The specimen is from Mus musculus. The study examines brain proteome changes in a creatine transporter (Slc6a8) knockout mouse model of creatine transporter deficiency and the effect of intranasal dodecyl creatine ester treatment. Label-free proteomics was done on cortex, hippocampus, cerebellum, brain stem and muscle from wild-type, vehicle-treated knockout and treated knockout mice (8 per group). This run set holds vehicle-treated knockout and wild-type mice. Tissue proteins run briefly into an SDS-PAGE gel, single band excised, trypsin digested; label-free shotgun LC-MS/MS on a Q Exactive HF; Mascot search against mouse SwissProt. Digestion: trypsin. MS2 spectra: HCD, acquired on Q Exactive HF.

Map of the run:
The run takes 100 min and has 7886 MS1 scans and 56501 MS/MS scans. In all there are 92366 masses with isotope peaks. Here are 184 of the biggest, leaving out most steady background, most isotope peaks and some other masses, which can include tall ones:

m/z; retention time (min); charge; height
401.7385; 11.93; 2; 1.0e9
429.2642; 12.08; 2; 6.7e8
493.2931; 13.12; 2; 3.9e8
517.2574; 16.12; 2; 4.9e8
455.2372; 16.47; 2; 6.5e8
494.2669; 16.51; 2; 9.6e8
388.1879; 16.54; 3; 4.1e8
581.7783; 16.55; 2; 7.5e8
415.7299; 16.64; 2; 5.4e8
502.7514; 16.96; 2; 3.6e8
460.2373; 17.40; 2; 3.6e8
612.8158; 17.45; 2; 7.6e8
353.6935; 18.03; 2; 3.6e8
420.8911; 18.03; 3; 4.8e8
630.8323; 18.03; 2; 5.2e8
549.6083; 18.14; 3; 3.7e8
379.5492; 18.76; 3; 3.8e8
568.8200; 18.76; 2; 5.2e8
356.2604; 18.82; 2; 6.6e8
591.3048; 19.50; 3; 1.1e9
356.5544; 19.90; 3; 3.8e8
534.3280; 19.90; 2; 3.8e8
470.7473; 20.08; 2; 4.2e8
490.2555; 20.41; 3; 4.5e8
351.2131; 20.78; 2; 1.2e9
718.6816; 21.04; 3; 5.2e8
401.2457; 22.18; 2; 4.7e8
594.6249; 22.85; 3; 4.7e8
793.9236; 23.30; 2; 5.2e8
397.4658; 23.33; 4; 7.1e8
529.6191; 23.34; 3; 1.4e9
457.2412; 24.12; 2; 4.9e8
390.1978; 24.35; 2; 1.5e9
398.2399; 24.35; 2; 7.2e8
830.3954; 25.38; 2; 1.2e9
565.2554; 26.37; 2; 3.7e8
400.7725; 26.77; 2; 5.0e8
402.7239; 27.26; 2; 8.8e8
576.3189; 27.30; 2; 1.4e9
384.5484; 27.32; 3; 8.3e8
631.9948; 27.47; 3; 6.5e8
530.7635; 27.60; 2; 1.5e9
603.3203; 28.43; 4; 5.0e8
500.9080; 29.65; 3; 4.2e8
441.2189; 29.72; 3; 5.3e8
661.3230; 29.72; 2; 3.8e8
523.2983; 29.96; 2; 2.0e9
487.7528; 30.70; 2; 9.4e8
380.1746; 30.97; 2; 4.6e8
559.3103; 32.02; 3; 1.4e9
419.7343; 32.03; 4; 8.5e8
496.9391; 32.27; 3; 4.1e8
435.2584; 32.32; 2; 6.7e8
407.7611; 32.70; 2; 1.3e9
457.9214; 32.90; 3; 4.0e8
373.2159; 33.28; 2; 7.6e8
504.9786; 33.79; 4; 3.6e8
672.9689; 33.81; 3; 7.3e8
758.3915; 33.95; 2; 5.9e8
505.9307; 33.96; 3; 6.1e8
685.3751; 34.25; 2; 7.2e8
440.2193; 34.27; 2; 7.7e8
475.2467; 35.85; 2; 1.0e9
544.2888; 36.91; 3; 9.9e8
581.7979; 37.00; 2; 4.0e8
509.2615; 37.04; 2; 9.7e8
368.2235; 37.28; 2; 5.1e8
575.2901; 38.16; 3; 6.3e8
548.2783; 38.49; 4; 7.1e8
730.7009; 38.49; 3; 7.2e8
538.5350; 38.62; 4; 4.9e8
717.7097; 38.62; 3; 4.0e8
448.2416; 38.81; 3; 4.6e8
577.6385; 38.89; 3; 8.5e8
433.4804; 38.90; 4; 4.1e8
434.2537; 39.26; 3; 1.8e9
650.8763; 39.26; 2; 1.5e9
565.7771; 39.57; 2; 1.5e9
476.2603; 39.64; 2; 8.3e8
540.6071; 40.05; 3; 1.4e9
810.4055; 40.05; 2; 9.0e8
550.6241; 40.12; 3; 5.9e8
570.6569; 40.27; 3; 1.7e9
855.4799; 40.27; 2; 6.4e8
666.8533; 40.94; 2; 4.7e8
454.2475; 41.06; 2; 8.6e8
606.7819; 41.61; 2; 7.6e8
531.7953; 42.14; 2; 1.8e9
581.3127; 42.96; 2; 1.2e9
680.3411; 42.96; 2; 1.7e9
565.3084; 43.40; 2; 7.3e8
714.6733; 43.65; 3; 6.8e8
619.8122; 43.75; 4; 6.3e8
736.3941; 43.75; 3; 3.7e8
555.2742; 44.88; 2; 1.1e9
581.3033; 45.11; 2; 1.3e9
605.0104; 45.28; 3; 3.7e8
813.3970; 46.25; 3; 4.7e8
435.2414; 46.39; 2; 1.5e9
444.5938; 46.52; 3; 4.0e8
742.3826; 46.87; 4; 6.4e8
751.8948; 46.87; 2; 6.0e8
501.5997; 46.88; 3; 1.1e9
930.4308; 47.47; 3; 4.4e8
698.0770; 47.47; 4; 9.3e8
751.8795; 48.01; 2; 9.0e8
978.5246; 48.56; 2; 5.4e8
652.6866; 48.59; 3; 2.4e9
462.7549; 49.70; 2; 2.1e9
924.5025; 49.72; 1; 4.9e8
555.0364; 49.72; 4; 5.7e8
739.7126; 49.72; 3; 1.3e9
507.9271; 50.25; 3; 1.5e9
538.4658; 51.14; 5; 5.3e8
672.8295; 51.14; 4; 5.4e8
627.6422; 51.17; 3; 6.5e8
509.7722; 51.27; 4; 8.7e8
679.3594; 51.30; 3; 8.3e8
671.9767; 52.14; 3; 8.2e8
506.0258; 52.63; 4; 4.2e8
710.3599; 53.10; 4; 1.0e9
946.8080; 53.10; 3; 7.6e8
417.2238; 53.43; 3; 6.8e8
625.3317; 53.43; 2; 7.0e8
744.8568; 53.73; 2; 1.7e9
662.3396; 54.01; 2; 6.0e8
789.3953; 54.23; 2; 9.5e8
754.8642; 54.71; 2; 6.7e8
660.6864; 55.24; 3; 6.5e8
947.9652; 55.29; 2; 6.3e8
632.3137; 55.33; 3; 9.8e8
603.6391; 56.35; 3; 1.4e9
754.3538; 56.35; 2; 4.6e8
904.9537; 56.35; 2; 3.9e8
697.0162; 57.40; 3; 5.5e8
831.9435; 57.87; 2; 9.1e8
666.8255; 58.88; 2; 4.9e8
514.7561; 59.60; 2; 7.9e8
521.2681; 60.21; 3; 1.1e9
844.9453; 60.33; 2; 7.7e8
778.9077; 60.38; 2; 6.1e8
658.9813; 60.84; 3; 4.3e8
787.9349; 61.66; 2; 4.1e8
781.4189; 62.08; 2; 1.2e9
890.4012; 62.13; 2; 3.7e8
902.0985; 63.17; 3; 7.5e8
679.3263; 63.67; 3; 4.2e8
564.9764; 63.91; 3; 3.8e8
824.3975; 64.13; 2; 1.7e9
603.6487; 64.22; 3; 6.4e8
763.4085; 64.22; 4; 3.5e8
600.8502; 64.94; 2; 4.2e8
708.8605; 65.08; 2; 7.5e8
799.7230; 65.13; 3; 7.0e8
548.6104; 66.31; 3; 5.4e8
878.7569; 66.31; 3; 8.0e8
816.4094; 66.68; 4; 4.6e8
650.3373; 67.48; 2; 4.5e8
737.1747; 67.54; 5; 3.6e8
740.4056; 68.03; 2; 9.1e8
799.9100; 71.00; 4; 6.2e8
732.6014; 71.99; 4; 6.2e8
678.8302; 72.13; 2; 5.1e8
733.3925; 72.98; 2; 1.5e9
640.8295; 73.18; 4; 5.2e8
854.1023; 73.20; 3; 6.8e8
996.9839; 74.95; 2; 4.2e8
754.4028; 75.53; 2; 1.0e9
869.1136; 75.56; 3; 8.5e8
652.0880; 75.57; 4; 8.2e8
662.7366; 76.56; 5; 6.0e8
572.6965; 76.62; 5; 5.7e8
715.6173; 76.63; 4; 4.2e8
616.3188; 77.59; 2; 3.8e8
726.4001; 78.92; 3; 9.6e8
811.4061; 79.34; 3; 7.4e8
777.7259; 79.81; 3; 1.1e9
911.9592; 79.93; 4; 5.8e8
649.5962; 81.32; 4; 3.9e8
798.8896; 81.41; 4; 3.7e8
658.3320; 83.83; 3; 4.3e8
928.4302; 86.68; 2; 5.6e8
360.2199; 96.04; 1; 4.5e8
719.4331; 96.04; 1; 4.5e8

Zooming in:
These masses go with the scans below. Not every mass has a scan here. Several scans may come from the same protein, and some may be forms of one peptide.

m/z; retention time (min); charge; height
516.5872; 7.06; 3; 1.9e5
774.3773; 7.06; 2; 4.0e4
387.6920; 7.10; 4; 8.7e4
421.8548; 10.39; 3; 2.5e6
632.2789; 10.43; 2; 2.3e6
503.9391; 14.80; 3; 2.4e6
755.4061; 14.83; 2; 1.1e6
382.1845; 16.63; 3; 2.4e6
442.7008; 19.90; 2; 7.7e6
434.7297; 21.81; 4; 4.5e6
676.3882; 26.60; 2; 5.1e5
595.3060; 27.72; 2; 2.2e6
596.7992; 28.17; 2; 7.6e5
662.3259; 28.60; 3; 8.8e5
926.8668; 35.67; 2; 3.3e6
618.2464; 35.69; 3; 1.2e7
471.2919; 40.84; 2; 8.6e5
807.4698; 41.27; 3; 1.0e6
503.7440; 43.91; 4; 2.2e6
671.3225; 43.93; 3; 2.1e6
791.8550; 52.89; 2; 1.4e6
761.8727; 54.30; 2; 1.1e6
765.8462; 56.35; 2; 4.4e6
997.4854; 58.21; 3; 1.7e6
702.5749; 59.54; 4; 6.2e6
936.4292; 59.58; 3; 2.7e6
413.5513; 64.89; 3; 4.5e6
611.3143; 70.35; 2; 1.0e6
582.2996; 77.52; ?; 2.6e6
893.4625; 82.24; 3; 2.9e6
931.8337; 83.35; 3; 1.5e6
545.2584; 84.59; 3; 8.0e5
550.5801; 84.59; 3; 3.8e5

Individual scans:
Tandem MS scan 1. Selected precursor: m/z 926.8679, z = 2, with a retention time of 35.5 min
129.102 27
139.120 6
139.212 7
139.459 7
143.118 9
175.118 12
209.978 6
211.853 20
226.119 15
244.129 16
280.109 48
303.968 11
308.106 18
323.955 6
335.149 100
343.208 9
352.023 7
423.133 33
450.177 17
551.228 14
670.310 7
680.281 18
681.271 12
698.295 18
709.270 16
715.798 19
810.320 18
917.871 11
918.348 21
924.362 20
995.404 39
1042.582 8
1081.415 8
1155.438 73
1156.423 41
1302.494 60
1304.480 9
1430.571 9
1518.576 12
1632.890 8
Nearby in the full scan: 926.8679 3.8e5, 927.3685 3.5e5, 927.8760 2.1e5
Ranking:
- C(cam)FDKFC(cam)ANTC(cam)VDC(cam)R | high, 99%
Protein: Four and a half LIM domains protein 1 (Fhl1, P97447)
Fragment annotation: 175.118 [y1]; 335.149 [y2]; 450.177 [y3]; 709.270 [y5]; 810.320 [y6]; 924.362 [y7]; 995.404 [y8]; 1155.438 [y9]; 1302.494 [y10]; 1430.571 [y11]; 715.798 [y11^2]; 308.106 [b2]; 423.133 [b3]; 551.228 [b4]; 698.295 [b5]; 1304.480 [b10]; 1518.576 [b12]; 680.281 [b5-H2O]; 681.271 [b5-NH3]; 280.109 [a2]; 917.871 [p-H2O^2]; 918.348 [p-NH3^2]; 244.129 [DK internal]

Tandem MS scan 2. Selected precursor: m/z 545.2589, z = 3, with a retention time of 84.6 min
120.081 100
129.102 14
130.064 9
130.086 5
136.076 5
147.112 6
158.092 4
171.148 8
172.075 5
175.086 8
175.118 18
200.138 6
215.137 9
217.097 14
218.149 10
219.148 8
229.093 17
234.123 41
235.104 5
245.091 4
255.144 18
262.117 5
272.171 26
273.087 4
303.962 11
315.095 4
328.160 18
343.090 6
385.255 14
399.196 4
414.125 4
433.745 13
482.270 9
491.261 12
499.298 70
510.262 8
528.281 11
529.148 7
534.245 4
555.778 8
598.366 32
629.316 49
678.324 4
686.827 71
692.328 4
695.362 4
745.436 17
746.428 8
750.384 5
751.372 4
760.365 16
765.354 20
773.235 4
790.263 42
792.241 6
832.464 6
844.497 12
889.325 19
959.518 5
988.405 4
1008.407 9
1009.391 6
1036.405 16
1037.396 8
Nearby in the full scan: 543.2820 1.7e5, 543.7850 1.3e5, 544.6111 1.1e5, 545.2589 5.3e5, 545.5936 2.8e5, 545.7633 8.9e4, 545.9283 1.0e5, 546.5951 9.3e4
Ranking:
- NFDFEDVFVNIPR, carrying a sodium ion in place of a proton (+21.982 Da) at an undetermined site | fairly high, 90%
Protein: NADH dehydrogenase [ubiquinone] 1 alpha subcomplex subunit 9, mitochondrial (Ndufa9, Q9DC69)
Fragment annotation: 175.118 [y1]; 272.171 [y2]; 385.255 [y3]; 499.298 [y4]; 598.366 [y5]; 745.436 [y6]; 844.497 [y7]; 959.518 [y8]; 555.778 [y9^2]; 629.316 [y10^2]; 686.827 [y11^2]; 760.365 [y12^2]; 262.117 [b2]; 790.263 [b6]; 889.325 [b7]; 1036.405 [b8]; 158.092 [y1-NH3]; 255.144 [y2-NH3]; 482.270 [y4-NH3]; 678.324 [y11-NH3^2]; 245.091 [b2-NH3]; 773.235 [b6-NH3]; 234.123 [a2]; 1008.407 [a8]; 414.125 [DFE(na) internal]; 529.148 [DFE(na)D internal]; 120.081 [imm(F)]

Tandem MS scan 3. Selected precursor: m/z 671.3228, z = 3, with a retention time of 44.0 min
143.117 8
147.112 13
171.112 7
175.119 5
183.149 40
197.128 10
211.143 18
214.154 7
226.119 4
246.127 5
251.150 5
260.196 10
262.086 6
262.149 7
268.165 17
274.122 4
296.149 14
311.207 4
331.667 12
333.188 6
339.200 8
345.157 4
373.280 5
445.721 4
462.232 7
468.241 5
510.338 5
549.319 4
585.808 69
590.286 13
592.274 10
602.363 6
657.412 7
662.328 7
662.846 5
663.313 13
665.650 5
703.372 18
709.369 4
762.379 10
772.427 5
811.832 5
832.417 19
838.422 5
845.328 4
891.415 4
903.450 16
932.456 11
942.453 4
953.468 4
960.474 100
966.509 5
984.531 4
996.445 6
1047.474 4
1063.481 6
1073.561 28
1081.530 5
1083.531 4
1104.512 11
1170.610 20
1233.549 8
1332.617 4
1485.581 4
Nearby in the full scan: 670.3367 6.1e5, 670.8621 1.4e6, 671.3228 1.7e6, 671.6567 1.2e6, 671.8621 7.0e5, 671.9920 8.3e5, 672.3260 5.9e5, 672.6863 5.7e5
Ranking:
- QLTEHAVEGDC(cam)DFHILK | high, 99%
Protein: Alpha-2-HS-glycoprotein (Ahsg, P29699)
Fragment annotation: 147.112 [y1]; 260.196 [y2]; 373.280 [y3]; 510.338 [y4]; 657.412 [y5]; 772.427 [y6]; 932.456 [y7]; 1047.474 [y8]; 1104.512 [y9]; 1233.549 [y10]; 1332.617 [y11]; 942.453 [y16^2]; 592.274 [b5-NH3]; 296.149 [b5-H2O^2]; 662.328 [b6-H2O]; 663.313 [b6-NH3]; 331.667 [b6-H2O^2]; 762.379 [b7-NH3]; 891.415 [b8-NH3]; 445.721 [b8-H2O^2]; 1063.481 [b10-NH3]; 1485.581 [b13-NH3]; 811.832 [b14-NH3^2]; 214.154 [a2]; 665.650 [p-NH3^3]
Likely interfering peptide: VAPLGAELQESAR, 2+, precursor 670.86. Ions: 171.112 [b2]; 175.119 [y1]; 268.165 [b3]; 333.188 [y3]; 462.232 [y4]; 590.286 [y5]; 703.372 [y6]; 832.417 [y7]; 903.450 [y8]; 960.474 [y9]; 1073.561 [y10]; 1170.610 [y11]

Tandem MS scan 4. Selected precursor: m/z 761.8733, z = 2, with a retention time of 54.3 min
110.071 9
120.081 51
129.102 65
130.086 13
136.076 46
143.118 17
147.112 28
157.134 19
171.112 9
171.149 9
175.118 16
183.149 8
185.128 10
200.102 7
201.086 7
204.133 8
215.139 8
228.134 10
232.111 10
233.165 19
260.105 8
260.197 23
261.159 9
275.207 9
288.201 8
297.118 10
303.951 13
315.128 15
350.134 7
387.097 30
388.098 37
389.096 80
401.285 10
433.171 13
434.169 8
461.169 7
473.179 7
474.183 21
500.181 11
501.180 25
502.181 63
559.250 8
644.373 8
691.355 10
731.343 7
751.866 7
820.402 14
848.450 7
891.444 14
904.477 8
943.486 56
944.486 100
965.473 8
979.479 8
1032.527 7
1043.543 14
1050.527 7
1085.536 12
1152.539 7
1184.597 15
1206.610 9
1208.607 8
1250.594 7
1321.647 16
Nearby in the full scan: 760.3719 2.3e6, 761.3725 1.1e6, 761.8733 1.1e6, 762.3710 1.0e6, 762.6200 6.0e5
Ranking: unknown

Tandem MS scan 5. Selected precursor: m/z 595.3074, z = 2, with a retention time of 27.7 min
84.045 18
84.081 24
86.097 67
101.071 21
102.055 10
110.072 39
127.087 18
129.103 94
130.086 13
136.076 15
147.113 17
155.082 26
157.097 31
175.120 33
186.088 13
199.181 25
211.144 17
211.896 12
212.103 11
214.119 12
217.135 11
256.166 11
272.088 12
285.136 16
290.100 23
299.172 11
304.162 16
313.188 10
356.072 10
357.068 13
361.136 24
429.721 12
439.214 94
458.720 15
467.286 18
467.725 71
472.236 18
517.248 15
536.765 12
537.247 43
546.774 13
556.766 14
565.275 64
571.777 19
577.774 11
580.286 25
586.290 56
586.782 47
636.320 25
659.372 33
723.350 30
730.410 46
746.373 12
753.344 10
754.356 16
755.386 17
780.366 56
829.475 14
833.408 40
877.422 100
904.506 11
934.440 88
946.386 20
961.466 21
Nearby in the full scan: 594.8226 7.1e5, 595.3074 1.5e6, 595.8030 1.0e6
Ranking:
- VGVGPGSVC(cam)TTR | fairly high, 90%
Protein: GMP reductase 1 (Gmpr, Q9DCZ1)
Fragment annotation: 175.120 [y1]; 537.247 [y4]; 636.320 [y5]; 723.350 [y6]; 780.366 [y7]; 877.422 [y8]; 439.214 [y8^2]; 934.440 [y9]; 467.725 [y9^2]; 157.097 [b2]; 256.166 [b3]; 313.188 [b4]; 458.720 [y9-H2O^2]; 536.765 [y11-H2O^2]; 129.103 [a2]; 127.087 [GP-CO internal]; 155.082 [GP internal]; 212.103 [GPG internal]; 214.119 [GVG internal]

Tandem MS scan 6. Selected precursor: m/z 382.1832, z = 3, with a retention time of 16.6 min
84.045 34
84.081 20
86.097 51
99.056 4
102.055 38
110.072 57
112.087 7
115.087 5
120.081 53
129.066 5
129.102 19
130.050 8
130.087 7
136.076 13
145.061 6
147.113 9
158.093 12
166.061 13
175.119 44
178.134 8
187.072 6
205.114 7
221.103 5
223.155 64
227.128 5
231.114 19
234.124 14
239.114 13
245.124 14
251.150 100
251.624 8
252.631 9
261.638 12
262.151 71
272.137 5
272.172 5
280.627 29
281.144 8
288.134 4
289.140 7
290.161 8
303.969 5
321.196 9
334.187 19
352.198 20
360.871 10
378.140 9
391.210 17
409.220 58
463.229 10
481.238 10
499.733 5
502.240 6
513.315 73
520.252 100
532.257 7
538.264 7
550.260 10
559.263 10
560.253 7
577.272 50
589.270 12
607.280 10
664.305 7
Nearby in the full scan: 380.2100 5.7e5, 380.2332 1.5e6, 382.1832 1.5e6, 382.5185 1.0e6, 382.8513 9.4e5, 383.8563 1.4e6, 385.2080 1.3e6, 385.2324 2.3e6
Ranking:
- (ac)-SQIQGGAC(cam)GPK | low, 55%
Protein: 6-phosphofructo-2-kinase domain-containing protein (Pfkfb3, Q8BVM1), if the peptide is right
Fragment annotation: 147.113 [y1]; 231.114 [y4^2]; 532.257 [y5]; 589.270 [y6]; 130.050 [b1]; 129.102 [y1-H2O]; 130.087 [y1-NH3]; 499.733 [y10-NH3^2]; 481.238 [b4-H2O]; 538.264 [b5-H2O]; 102.055 [a1]; 84.045 [imm(Q-NH3)]; 84.081 [imm(K-NH3)]; 86.097 [imm(L/I)]

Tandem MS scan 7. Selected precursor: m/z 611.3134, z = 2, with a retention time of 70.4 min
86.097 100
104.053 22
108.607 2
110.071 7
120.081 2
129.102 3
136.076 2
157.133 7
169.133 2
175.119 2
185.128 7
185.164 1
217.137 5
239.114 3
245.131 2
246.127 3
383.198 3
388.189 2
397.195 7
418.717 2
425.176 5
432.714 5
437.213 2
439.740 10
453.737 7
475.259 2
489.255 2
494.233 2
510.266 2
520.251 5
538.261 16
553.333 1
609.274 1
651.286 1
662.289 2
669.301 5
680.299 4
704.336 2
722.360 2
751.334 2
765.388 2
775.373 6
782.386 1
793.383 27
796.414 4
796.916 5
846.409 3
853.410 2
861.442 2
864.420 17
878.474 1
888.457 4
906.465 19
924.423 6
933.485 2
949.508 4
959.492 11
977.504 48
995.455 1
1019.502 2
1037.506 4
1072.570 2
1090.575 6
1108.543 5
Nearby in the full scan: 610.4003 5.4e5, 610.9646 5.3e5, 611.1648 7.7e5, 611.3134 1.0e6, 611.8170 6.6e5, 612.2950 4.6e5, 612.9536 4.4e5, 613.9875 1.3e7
Ranking: no confident match

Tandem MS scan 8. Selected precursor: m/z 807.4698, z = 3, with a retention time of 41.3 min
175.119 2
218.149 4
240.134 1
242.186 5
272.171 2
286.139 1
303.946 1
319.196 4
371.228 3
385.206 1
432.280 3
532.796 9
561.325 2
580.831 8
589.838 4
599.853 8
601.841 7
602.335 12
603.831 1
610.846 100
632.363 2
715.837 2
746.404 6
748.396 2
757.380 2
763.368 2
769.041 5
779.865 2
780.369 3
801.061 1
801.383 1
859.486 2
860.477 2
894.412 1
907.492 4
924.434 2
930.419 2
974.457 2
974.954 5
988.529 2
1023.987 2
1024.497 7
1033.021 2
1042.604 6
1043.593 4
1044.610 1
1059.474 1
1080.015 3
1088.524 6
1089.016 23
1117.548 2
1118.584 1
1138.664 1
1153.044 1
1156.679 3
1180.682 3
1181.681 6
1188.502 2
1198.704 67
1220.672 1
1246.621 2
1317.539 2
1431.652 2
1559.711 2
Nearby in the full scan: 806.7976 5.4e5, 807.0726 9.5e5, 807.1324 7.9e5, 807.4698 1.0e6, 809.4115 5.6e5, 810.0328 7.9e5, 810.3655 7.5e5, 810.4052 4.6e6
Ranking: none found

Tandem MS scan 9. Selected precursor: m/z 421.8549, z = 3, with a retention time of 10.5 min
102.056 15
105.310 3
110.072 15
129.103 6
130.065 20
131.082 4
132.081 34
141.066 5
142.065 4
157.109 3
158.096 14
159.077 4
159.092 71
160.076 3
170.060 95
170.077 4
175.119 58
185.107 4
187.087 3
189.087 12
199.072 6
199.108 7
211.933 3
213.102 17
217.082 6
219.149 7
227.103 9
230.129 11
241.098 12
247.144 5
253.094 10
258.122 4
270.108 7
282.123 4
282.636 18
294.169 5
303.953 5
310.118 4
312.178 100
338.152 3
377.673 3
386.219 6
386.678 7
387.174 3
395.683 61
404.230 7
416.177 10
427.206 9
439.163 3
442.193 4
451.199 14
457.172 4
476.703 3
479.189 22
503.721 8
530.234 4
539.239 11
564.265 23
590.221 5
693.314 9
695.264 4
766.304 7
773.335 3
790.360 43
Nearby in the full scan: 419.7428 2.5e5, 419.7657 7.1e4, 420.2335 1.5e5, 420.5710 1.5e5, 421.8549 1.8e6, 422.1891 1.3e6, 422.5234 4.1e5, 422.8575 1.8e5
Ranking:
- WASEPEHDHR | high, 99%
Protein: Cytochrome c1, heme protein, mitochondrial (Cyc1, Q9D0M3)
Fragment annotation: 175.119 [y1]; 312.178 [y2]; 427.206 [y3]; 564.265 [y4]; 282.636 [y4^2]; 693.314 [y5]; 790.360 [y6]; 395.683 [y6^2]; 503.721 [y8^2]; 539.239 [y9^2]; 258.122 [b2]; 157.109 [y1-H2O]; 294.169 [y2-H2O]; 338.152 [y5-H2O^2]; 773.335 [y6-NH3]; 386.678 [y6-H2O^2]; 387.174 [y6-NH3^2]; 451.199 [y7-H2O^2]; 530.234 [y9-H2O^2]; 230.129 [a2]; 416.177 [p-NH3^3]; 131.082 [AS-CO internal]; 141.066 [AS-H2O internal]; 159.077 [AS internal]; 189.087 [SE-CO internal]; 199.072 [SE-H2O internal]; 199.108 [EP-CO internal]; 217.082 [SE internal]; 227.103 [EP internal]; 253.094 [HD internal]; 479.189 [PEHD internal]; 102.056 [imm(E)]; 110.072 [imm(H)]; 159.092 [imm(W)]

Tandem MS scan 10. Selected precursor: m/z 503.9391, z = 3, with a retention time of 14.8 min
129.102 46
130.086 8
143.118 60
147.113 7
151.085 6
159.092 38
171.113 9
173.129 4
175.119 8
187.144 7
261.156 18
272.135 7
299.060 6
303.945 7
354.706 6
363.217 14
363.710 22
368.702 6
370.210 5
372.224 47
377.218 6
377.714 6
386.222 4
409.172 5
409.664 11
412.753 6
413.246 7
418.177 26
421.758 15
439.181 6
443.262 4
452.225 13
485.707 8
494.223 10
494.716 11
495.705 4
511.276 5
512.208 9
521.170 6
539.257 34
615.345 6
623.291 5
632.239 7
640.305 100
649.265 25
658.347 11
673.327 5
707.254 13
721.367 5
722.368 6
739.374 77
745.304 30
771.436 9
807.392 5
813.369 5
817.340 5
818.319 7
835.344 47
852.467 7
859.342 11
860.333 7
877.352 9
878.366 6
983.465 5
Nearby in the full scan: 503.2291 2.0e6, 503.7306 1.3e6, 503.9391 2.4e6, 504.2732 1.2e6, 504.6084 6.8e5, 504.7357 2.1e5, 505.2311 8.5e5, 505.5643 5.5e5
Ranking:
- KGEKNTIVTSYNR | high, 99%
Protein: Aconitate hydratase, mitochondrial (Aco2, Q99KI0)
Fragment annotation: 175.119 [y1]; 452.225 [y3]; 539.257 [y4]; 640.305 [y5]; 739.374 [y6]; 443.262 [b4]; 658.347 [b6]; 771.436 [b7]; 386.222 [b7^2]; 272.135 [y2-NH3]; 721.367 [y6-H2O]; 377.218 [b7-H2O^2]

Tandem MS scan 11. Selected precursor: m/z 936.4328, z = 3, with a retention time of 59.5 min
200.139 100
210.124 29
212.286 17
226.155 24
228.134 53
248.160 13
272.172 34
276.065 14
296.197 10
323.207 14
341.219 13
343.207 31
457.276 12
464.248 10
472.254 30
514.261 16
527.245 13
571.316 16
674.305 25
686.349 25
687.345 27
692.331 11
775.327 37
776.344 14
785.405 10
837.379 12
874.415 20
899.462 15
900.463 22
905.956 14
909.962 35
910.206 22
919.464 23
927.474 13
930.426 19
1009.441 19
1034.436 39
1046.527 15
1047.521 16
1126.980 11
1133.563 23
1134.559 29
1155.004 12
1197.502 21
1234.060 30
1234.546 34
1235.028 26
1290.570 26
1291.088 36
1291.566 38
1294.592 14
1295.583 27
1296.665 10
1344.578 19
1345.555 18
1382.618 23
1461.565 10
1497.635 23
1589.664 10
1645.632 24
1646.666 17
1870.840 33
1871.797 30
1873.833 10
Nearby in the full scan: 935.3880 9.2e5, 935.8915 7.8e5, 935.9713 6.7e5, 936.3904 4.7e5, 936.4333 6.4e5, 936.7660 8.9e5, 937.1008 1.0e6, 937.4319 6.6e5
Ranking:
- QVIGTGSFFPKGEDFYC(cam)VTC(cam)HETK | high, 99%
Protein: Four and a half LIM domains protein 1 (Fhl1, P97447)
Fragment annotation: 248.160 [y2]; 514.261 [y4]; 674.305 [y5]; 775.327 [y6]; 874.415 [y7]; 1034.436 [y8]; 1197.502 [y9]; 1344.578 [y10]; 1645.632 [y13]; 1870.840 [y15]; 1009.441 [y16^2]; 1155.004 [y19^2]; 1234.060 [y21^2]; 1290.570 [y22^2]; 228.134 [b2]; 341.219 [b3]; 210.124 [b2-H2O]; 323.207 [b3-H2O]; 919.464 [b9-H2O]; 200.139 [a2]; 930.426 [p-H2O^3]; 226.155 [PK internal]; 527.245 [PKGED internal]
Likely interfering peptide: DVC(cam)DSC(cam)SFNVDVEAPR, 2+, precursor 935.39. Ions: 272.172 [y2]; 343.207 [y3]; 472.254 [y4]; 571.316 [y5]; 686.349 [y6]; 899.462 [y8]; 1046.527 [y9]; 1133.563 [y10]

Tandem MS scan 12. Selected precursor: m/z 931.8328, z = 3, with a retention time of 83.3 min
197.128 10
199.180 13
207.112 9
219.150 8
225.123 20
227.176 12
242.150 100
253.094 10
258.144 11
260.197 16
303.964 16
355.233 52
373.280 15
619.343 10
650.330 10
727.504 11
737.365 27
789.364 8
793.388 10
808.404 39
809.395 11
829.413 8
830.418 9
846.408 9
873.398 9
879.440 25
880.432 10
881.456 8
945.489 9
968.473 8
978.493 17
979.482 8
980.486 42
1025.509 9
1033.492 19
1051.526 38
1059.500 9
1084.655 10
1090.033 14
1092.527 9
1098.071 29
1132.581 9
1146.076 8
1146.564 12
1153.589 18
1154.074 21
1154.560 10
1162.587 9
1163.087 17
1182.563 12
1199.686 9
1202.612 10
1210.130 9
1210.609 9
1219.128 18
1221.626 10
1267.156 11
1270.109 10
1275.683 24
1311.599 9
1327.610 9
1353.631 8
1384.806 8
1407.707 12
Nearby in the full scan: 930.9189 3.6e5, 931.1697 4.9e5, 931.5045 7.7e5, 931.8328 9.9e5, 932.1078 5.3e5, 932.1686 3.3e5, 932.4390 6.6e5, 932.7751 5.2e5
Ranking:
- LQLLEPFDKWDGKDLEDLQILIK, carrying an aluminium ion in place of three protons (+23.958 Da) at an undetermined site | low, 40%
Protein: Aconitate hydratase, mitochondrial (Aco2, Q99KI0), if the peptide is right
Fragment annotation: 260.197 [y2]; 373.280 [y3]; 727.504 [y6]; 1084.655 [y9]; 1199.686 [y10]; 1384.806 [y12]; 242.150 [b2]; 355.233 [b3]; 1154.560 [b19^2]; 225.123 [b2-NH3]; 846.408 [b14-H2O^2]

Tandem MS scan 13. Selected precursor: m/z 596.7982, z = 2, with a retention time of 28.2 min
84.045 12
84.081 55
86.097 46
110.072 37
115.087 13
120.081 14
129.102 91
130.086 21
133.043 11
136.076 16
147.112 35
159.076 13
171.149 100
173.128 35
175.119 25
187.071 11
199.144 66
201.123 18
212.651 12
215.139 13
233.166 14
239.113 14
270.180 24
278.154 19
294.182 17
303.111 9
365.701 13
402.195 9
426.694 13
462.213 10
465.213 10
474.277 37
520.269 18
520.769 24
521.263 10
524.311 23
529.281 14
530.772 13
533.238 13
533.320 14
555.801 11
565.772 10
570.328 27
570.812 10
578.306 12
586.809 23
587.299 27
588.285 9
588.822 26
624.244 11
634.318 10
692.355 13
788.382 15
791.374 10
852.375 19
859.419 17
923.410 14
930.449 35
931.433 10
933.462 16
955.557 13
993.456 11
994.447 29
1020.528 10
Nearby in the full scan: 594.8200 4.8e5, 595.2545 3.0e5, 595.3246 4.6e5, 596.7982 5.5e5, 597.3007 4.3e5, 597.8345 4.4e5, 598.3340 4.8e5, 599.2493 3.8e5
Ranking:
- VVAAC(cam)AM(ox)PVMK | high, 99%
Protein: NADH-ubiquinone oxidoreductase 75 kDa subunit, mitochondrial (Ndufs1, Q91VD9)
Fragment annotation: 147.112 [y1]; 278.154 [y2]; 474.277 [y4]; 692.355 [y6]; 852.375 [y7]; 426.694 [y7^2]; 923.410 [y8]; 462.213 [y8^2]; 994.447 [y9]; 199.144 [b2]; 270.180 [b3]; 129.102 [y1-H2O]; 130.086 [y1-NH3]; 788.382 [y7-CH4SO]; 859.419 [y8-CH4SO]; 930.449 [y9-CH4SO]; 171.149 [a2]; 588.285 [p-NH3^2]; 303.111 [AAC(cam) internal]; 84.081 [imm(K-NH3)]; 133.043 [imm(C(cam))]

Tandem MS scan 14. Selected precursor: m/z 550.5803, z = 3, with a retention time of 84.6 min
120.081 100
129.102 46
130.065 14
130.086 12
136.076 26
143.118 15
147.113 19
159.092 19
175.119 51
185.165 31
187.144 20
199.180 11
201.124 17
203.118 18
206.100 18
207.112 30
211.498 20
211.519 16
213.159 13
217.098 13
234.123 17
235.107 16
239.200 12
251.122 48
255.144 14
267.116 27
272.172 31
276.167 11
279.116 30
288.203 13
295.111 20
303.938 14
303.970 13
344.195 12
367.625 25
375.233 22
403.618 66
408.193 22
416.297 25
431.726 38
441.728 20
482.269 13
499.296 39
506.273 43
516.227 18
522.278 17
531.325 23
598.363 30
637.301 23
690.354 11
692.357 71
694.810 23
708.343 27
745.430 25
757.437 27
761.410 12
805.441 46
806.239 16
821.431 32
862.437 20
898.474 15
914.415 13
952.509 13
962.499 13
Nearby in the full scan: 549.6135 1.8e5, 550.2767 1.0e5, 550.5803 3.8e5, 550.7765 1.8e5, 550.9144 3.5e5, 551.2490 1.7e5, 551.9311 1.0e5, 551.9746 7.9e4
Compared with scan 2, this peptide measures about 15.96 Da heavier. Recurring here: that scan's y1, y2, y4, y5 and y6. Shifted by that mass, divided by the ion's charge: scan 2's b6 to 806.239, y10^2 to 637.301, y11^2 to 694.810.
Ranking:
- NFDFEDVFVNIPR + a calcium ion in place of two protons (+37.947 Da) (site open) | fairly high, 90%
Protein: NADH dehydrogenase [ubiquinone] 1 alpha subcomplex subunit 9, mitochondrial (Ndufa9, Q9DC69)
Fragment annotation: 175.119 [y1]; 272.172 [y2]; 499.296 [y4]; 598.363 [y5]; 745.430 [y6]; 637.301 [y10^2]; 694.810 [y11^2]; 806.239 [b6]; 255.144 [y2-NH3]; 482.269 [y4-NH3]; 234.123 [a2]; 120.081 [imm(F)]

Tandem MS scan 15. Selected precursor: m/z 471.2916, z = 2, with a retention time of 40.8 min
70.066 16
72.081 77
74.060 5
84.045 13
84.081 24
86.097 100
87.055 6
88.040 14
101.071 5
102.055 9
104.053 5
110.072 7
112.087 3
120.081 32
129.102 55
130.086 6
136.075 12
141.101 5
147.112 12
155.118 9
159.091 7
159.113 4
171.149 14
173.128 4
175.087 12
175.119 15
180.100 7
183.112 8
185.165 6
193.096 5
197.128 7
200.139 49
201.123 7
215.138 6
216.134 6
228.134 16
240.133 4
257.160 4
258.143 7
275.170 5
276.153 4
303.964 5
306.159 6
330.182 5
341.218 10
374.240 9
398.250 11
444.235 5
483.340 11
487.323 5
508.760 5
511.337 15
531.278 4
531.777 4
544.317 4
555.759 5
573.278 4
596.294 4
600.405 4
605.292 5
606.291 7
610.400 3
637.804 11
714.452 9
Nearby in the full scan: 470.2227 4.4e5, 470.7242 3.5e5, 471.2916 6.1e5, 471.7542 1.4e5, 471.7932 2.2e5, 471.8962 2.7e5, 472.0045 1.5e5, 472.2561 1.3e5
Ranking:
- NINLIVQK | high, 99%
Protein: AP-1 complex subunit beta-1 (Ap1b1, O35643) (or a close relative)
Fragment annotation: 147.112 [y1]; 275.170 [y2]; 374.240 [y3]; 487.323 [y4]; 600.405 [y5]; 714.452 [y6]; 228.134 [b2]; 129.102 [y1-H2O]; 130.086 [y1-NH3]; 257.160 [y2-H2O]; 258.143 [y2-NH3]; 87.055 [a1]; 200.139 [a2]; 341.218 [INL internal]; 72.081 [imm(V)]; 84.045 [imm(Q-NH3)]; 84.081 [imm(K-NH3)]; 86.097 [imm(L/I)]; 101.071 [imm(Q)]

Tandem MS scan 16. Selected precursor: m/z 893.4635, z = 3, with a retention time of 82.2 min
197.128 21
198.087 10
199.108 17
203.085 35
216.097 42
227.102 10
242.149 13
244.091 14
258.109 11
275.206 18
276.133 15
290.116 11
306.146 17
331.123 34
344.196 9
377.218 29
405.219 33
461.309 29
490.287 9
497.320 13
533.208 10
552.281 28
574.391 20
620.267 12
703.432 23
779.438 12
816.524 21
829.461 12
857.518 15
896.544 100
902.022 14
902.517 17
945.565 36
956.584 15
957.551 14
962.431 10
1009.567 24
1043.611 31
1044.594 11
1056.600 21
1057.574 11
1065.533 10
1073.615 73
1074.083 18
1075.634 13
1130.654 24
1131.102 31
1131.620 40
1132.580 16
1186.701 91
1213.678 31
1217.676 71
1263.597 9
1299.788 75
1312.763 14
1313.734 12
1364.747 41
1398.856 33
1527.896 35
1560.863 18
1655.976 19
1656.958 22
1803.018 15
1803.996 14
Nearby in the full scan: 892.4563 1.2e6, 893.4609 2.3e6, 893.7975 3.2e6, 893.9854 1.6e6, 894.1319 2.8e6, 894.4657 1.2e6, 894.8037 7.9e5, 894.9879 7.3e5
Ranking:
- AMSQDGASQFQEVILQELELSVKK | high, 99%
Protein: UTP--glucose-1-phosphate uridylyltransferase (Ugp2, Q91ZJ5)
Fragment annotation: 275.206 [y2]; 461.309 [y4]; 574.391 [y5]; 703.432 [y6]; 816.524 [y7]; 945.565 [y8]; 1073.615 [y9]; 1186.701 [y10]; 1299.788 [y11]; 1398.856 [y12]; 1527.896 [y13]; 1655.976 [y14]; 1803.018 [y15]; 902.022 [y15^2]; 1009.567 [y17^2]; 1131.102 [y20^2]; 203.085 [b2]; 290.116 [b3]; 533.208 [b5]; 1056.600 [y9-NH3]; 198.087 [SQ-H2O internal]; 216.097 [SQ internal]; 242.149 [LQ internal]; 244.091 [QD internal]; 258.109 [QE internal]; 276.133 [QF internal]; 331.123 [SQD internal]; 902.517 [y15^2 isotope]
Likely interfering peptide: EPPVFSSFPPIVETLK, 2+, precursor 893.99. Ions: 227.102 [b2]; 490.287 [y4]; 896.544 [y8]; 1043.611 [y9]; 1217.676 [y11]; 1364.747 [y12]; 1560.863 [y14]

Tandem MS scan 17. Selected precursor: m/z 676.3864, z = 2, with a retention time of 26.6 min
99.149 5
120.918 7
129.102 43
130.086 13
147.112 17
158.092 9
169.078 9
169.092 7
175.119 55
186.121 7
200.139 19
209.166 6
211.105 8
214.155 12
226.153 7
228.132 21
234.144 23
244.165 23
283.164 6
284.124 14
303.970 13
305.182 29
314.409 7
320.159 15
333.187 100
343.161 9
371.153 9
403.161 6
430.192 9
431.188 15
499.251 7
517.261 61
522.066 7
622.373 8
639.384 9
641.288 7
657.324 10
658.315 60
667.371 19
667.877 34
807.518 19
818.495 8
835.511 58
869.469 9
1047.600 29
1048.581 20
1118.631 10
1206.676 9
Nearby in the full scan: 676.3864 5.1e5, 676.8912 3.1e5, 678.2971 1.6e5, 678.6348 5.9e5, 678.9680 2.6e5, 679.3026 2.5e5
Ranking:
- QLLRQPVPDASK | fairly high, 90%
Protein: Isoform 2 of PDZ and LIM domain protein 7 (Pdlim7, Q3TJD7-2) (or a close relative)
Fragment annotation: 147.112 [y1]; 234.144 [y2]; 305.182 [y3]; 517.261 [y5]; 639.384 [b5]; 835.511 [b7]; 1047.600 [b9]; 1118.631 [b10]; 129.102 [y1-H2O]; 130.086 [y1-NH3]; 499.251 [y5-H2O]; 1206.676 [y11-NH3]; 622.373 [b5-NH3]; 818.495 [b7-NH3]; 214.155 [a2]; 807.518 [a7]; 667.371 [p-H2O^2]; 667.877 [p-NH3^2]; 284.124 [PDA internal]; 371.153 [PDAS internal]

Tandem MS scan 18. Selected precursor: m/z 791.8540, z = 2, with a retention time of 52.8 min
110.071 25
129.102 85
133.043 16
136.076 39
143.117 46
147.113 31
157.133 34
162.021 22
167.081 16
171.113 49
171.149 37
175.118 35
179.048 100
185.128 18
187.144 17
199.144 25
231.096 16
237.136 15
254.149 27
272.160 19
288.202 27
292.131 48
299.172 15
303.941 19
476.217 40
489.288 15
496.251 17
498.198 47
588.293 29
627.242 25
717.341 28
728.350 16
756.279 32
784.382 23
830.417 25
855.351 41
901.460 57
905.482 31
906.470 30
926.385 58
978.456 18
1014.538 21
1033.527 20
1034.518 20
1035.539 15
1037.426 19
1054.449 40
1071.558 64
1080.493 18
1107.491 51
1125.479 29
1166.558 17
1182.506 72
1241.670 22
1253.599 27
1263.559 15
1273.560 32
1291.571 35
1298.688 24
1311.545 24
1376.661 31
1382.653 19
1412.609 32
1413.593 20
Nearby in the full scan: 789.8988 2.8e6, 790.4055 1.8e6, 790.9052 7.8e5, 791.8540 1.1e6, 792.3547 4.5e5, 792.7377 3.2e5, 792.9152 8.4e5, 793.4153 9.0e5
Ranking:
- AVTEGAQAVEEPSIC(cam), carrying a sodium ion in place of a proton (+21.982 Da) at an undetermined site | fairly high, 90%
Protein: NADH-ubiquinone oxidoreductase 75 kDa subunit, mitochondrial (Ndufs1, Q91VD9)
Fragment annotation: 179.048 [y1]; 292.131 [y2]; 476.217 [y4]; 627.242 [y5]; 756.279 [y6]; 855.351 [y7]; 926.385 [y8]; 1054.449 [y9]; 1125.479 [y10]; 1182.506 [y11]; 1311.545 [y12]; 1412.609 [y13]; 171.113 [b2]; 272.160 [b3]; 728.350 [b8]; 1107.491 [b11]; 1291.571 [b13]; 1037.426 [y9-NH3]; 254.149 [b3-H2O]; 1273.560 [b13-H2O]; 143.117 [a2]; 231.096 [TE internal]; 299.172 [QAV internal]; 133.043 [imm(C(cam))]

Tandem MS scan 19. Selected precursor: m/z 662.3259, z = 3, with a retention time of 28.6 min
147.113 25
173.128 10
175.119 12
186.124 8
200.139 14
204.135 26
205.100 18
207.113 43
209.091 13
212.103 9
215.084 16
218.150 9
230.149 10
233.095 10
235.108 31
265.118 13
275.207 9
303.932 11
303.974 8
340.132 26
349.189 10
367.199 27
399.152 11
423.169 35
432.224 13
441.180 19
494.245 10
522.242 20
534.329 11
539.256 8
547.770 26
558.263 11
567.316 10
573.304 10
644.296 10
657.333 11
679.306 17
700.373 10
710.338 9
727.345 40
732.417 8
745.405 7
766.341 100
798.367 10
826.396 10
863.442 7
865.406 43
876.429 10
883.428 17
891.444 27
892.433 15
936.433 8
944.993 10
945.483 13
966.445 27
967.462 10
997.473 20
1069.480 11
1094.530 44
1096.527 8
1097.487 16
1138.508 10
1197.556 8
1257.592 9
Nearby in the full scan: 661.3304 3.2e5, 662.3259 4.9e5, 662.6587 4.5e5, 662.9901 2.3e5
Ranking:
- AYVKEHYPNGVC(cam)TVYGK | high, 99%
Protein: F-actin-capping protein subunit alpha-2 (Capza2, P47754)
Fragment annotation: 147.113 [y1]; 204.135 [y2]; 367.199 [y3]; 567.316 [y5]; 727.345 [y6]; 883.428 [y8]; 997.473 [y9]; 1094.530 [y10]; 547.770 [y10^2]; 1257.592 [y11]; 826.396 [y14^2]; 235.108 [b2]; 891.444 [b7]; 186.124 [y2-H2O]; 539.256 [y10-NH3^2]; 573.304 [b5-H2O]; 207.113 [a2]; 863.442 [a7]
Likely interfering peptide: EPMTVSSDQMAK, 2+, precursor 662.30. Ions: 218.150 [y2]; 349.189 [y3]; 558.263 [b5]; 679.306 [y6]; 766.341 [y7]; 865.406 [y8]

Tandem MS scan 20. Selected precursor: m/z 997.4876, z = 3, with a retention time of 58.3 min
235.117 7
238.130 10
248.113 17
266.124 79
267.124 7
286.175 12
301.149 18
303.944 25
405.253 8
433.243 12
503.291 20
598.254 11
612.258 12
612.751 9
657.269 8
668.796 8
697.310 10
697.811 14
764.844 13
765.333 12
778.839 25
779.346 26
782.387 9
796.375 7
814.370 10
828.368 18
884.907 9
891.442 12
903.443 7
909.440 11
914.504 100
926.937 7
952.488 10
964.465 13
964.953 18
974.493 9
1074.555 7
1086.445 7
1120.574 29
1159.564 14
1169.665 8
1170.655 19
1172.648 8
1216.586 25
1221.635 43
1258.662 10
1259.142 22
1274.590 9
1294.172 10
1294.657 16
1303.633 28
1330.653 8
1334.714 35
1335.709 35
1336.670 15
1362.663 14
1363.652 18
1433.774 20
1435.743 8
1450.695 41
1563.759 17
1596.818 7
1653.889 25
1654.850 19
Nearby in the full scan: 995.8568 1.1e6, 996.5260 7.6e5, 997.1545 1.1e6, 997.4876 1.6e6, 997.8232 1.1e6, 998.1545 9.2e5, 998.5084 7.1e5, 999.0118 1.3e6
Ranking: no confident match

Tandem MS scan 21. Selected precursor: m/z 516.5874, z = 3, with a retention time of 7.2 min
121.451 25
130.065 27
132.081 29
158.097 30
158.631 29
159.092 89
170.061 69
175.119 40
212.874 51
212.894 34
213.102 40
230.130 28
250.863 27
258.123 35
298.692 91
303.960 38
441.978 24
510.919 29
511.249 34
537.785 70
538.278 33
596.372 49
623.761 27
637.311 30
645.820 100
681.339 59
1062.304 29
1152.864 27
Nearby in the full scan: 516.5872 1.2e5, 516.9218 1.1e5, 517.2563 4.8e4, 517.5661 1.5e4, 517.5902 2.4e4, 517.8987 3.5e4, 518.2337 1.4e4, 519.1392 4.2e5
Compared with scan 9, this peptide measures about 284.20 Da heavier. Shared peaks include scan 9's b2 and y1. Shifted by that mass, divided by the ion's charge: that scan's y2 to 596.372 (y4 here), y6^2 to 537.785 (y8^2 here), y8^2 to 645.820 (y10^2 here), y9^2 to 681.339 (y11^2 here).
Ranking:
- WASEPEHDHRKR | fairly high, 90%
Protein: Cytochrome c1, heme protein, mitochondrial (Cyc1, Q9D0M3)
Fragment annotation: 175.119 [y1]; 596.372 [y4]; 298.692 [y4^2]; 537.785 [y8^2]; 645.820 [y10^2]; 681.339 [y11^2]; 258.123 [b2]; 637.311 [y10-NH3^2]; 230.130 [a2]; 510.919 [p-NH3^3]; 159.092 [imm(W)]; 511.249 [p-NH3^3 isotope]

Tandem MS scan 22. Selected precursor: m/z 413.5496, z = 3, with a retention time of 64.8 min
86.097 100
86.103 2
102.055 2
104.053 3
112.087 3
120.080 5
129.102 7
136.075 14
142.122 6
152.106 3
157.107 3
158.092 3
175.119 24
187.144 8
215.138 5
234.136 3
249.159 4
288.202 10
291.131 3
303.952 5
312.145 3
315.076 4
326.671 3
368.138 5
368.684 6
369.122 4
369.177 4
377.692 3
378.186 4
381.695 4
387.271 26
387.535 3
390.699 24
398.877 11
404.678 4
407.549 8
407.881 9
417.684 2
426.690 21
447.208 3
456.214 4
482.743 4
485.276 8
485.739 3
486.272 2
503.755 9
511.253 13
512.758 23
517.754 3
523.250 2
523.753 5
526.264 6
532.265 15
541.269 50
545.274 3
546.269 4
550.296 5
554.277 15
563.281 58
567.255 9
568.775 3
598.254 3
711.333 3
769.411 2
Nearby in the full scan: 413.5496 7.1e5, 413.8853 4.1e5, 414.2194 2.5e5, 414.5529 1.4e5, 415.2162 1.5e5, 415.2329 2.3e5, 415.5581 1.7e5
Ranking: unidentified

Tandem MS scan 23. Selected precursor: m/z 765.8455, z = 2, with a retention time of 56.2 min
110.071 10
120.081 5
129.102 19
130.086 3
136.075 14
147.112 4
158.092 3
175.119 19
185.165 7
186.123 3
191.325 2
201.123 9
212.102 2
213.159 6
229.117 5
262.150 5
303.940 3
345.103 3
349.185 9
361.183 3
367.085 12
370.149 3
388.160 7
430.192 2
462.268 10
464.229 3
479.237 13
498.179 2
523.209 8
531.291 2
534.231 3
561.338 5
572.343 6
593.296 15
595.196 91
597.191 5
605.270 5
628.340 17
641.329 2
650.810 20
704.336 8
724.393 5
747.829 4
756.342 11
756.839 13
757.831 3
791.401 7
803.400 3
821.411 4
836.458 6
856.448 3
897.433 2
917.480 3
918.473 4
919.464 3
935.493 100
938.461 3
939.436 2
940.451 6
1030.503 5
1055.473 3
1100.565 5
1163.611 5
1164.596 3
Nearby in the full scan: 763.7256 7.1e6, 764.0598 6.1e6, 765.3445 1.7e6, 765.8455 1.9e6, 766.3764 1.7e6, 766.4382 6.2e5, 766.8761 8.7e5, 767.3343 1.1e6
Ranking: unassigned

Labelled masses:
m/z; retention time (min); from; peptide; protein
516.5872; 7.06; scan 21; WASEPEHDHRKR; Cyc1
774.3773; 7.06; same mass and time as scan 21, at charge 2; WASEPEHDHRKR; Cyc1
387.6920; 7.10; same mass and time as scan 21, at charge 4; WASEPEHDHRKR; Cyc1
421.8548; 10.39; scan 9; WASEPEHDHR; Cyc1
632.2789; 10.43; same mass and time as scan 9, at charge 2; WASEPEHDHR; Cyc1
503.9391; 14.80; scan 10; KGEKNTIVTSYNR; Aco2
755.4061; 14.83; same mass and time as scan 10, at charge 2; KGEKNTIVTSYNR; Aco2
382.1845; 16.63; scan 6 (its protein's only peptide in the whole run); (ac)-SQIQGGAC(cam)GPK (uncertain); Pfkfb3, if the peptide is right (rests on one peptide)
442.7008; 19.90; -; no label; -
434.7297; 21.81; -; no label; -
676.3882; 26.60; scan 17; QLLRQPVPDASK; Pdlim7 (or a close relative)
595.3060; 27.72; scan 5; VGVGPGSVC(cam)TTR; Gmpr
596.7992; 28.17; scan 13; VVAAC(cam)AM(ox)PVMK; Ndufs1
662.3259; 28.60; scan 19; AYVKEHYPNGVC(cam)TVYGK; Capza2
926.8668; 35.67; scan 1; C(cam)FDKFC(cam)ANTC(cam)VDC(cam)R; Fhl1
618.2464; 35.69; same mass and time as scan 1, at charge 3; C(cam)FDKFC(cam)ANTC(cam)VDC(cam)R; Fhl1
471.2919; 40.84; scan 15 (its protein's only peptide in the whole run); NINLIVQK; Ap1b1 (or a close relative) (rests on one peptide)
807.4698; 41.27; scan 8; no label; -
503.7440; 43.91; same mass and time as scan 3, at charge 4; QLTEHAVEGDC(cam)DFHILK; Ahsg
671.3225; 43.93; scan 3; QLTEHAVEGDC(cam)DFHILK; Ahsg
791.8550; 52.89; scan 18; AVTEGAQAVEEPSIC(cam) with a sodium ion in place of a proton (+21.982 Da) (unlocalised); Ndufs1
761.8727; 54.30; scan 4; no label; -
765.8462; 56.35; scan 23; no label; -
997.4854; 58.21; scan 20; no label; -
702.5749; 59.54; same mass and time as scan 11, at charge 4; QVIGTGSFFPKGEDFYC(cam)VTC(cam)HETK; Fhl1
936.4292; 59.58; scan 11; QVIGTGSFFPKGEDFYC(cam)VTC(cam)HETK; Fhl1
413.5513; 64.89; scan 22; no label; -
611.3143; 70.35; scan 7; no label; -
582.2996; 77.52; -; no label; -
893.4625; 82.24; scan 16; AMSQDGASQFQEVILQELELSVKK; Ugp2
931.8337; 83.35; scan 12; LQLLEPFDKWDGKDLEDLQILIK with an aluminium ion in place of three protons (+23.958 Da); the site is not settled (only a guess); Aco2, if the peptide is right
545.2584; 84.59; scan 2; NFDFEDVFVNIPR plus a sodium ion in place of a proton (+21.982 Da), site not determined; Ndufa9
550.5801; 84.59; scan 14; NFDFEDVFVNIPR with a calcium ion in place of two protons (+37.947 Da) (unlocalised); Ndufa9

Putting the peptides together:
- Scans 1 and 11: 2 peptides of Four and a half LIM domains protein 1 (Fhl1, P97447). These scans cover residues 31-44 and 134-157 of its 280 residues.
- Scans 9 and 21: 2 peptides of Cytochrome c1, heme protein, mitochondrial (Cyc1, Q9D0M3). These scans cover residues 276-287 of its 325 residues.
- Scans 13 and 18: 2 peptides of NADH-ubiquinone oxidoreductase 75 kDa subunit, mitochondrial (Ndufs1, Q91VD9). These scans cover residues 88-98 and 713-727 of its 727 residues.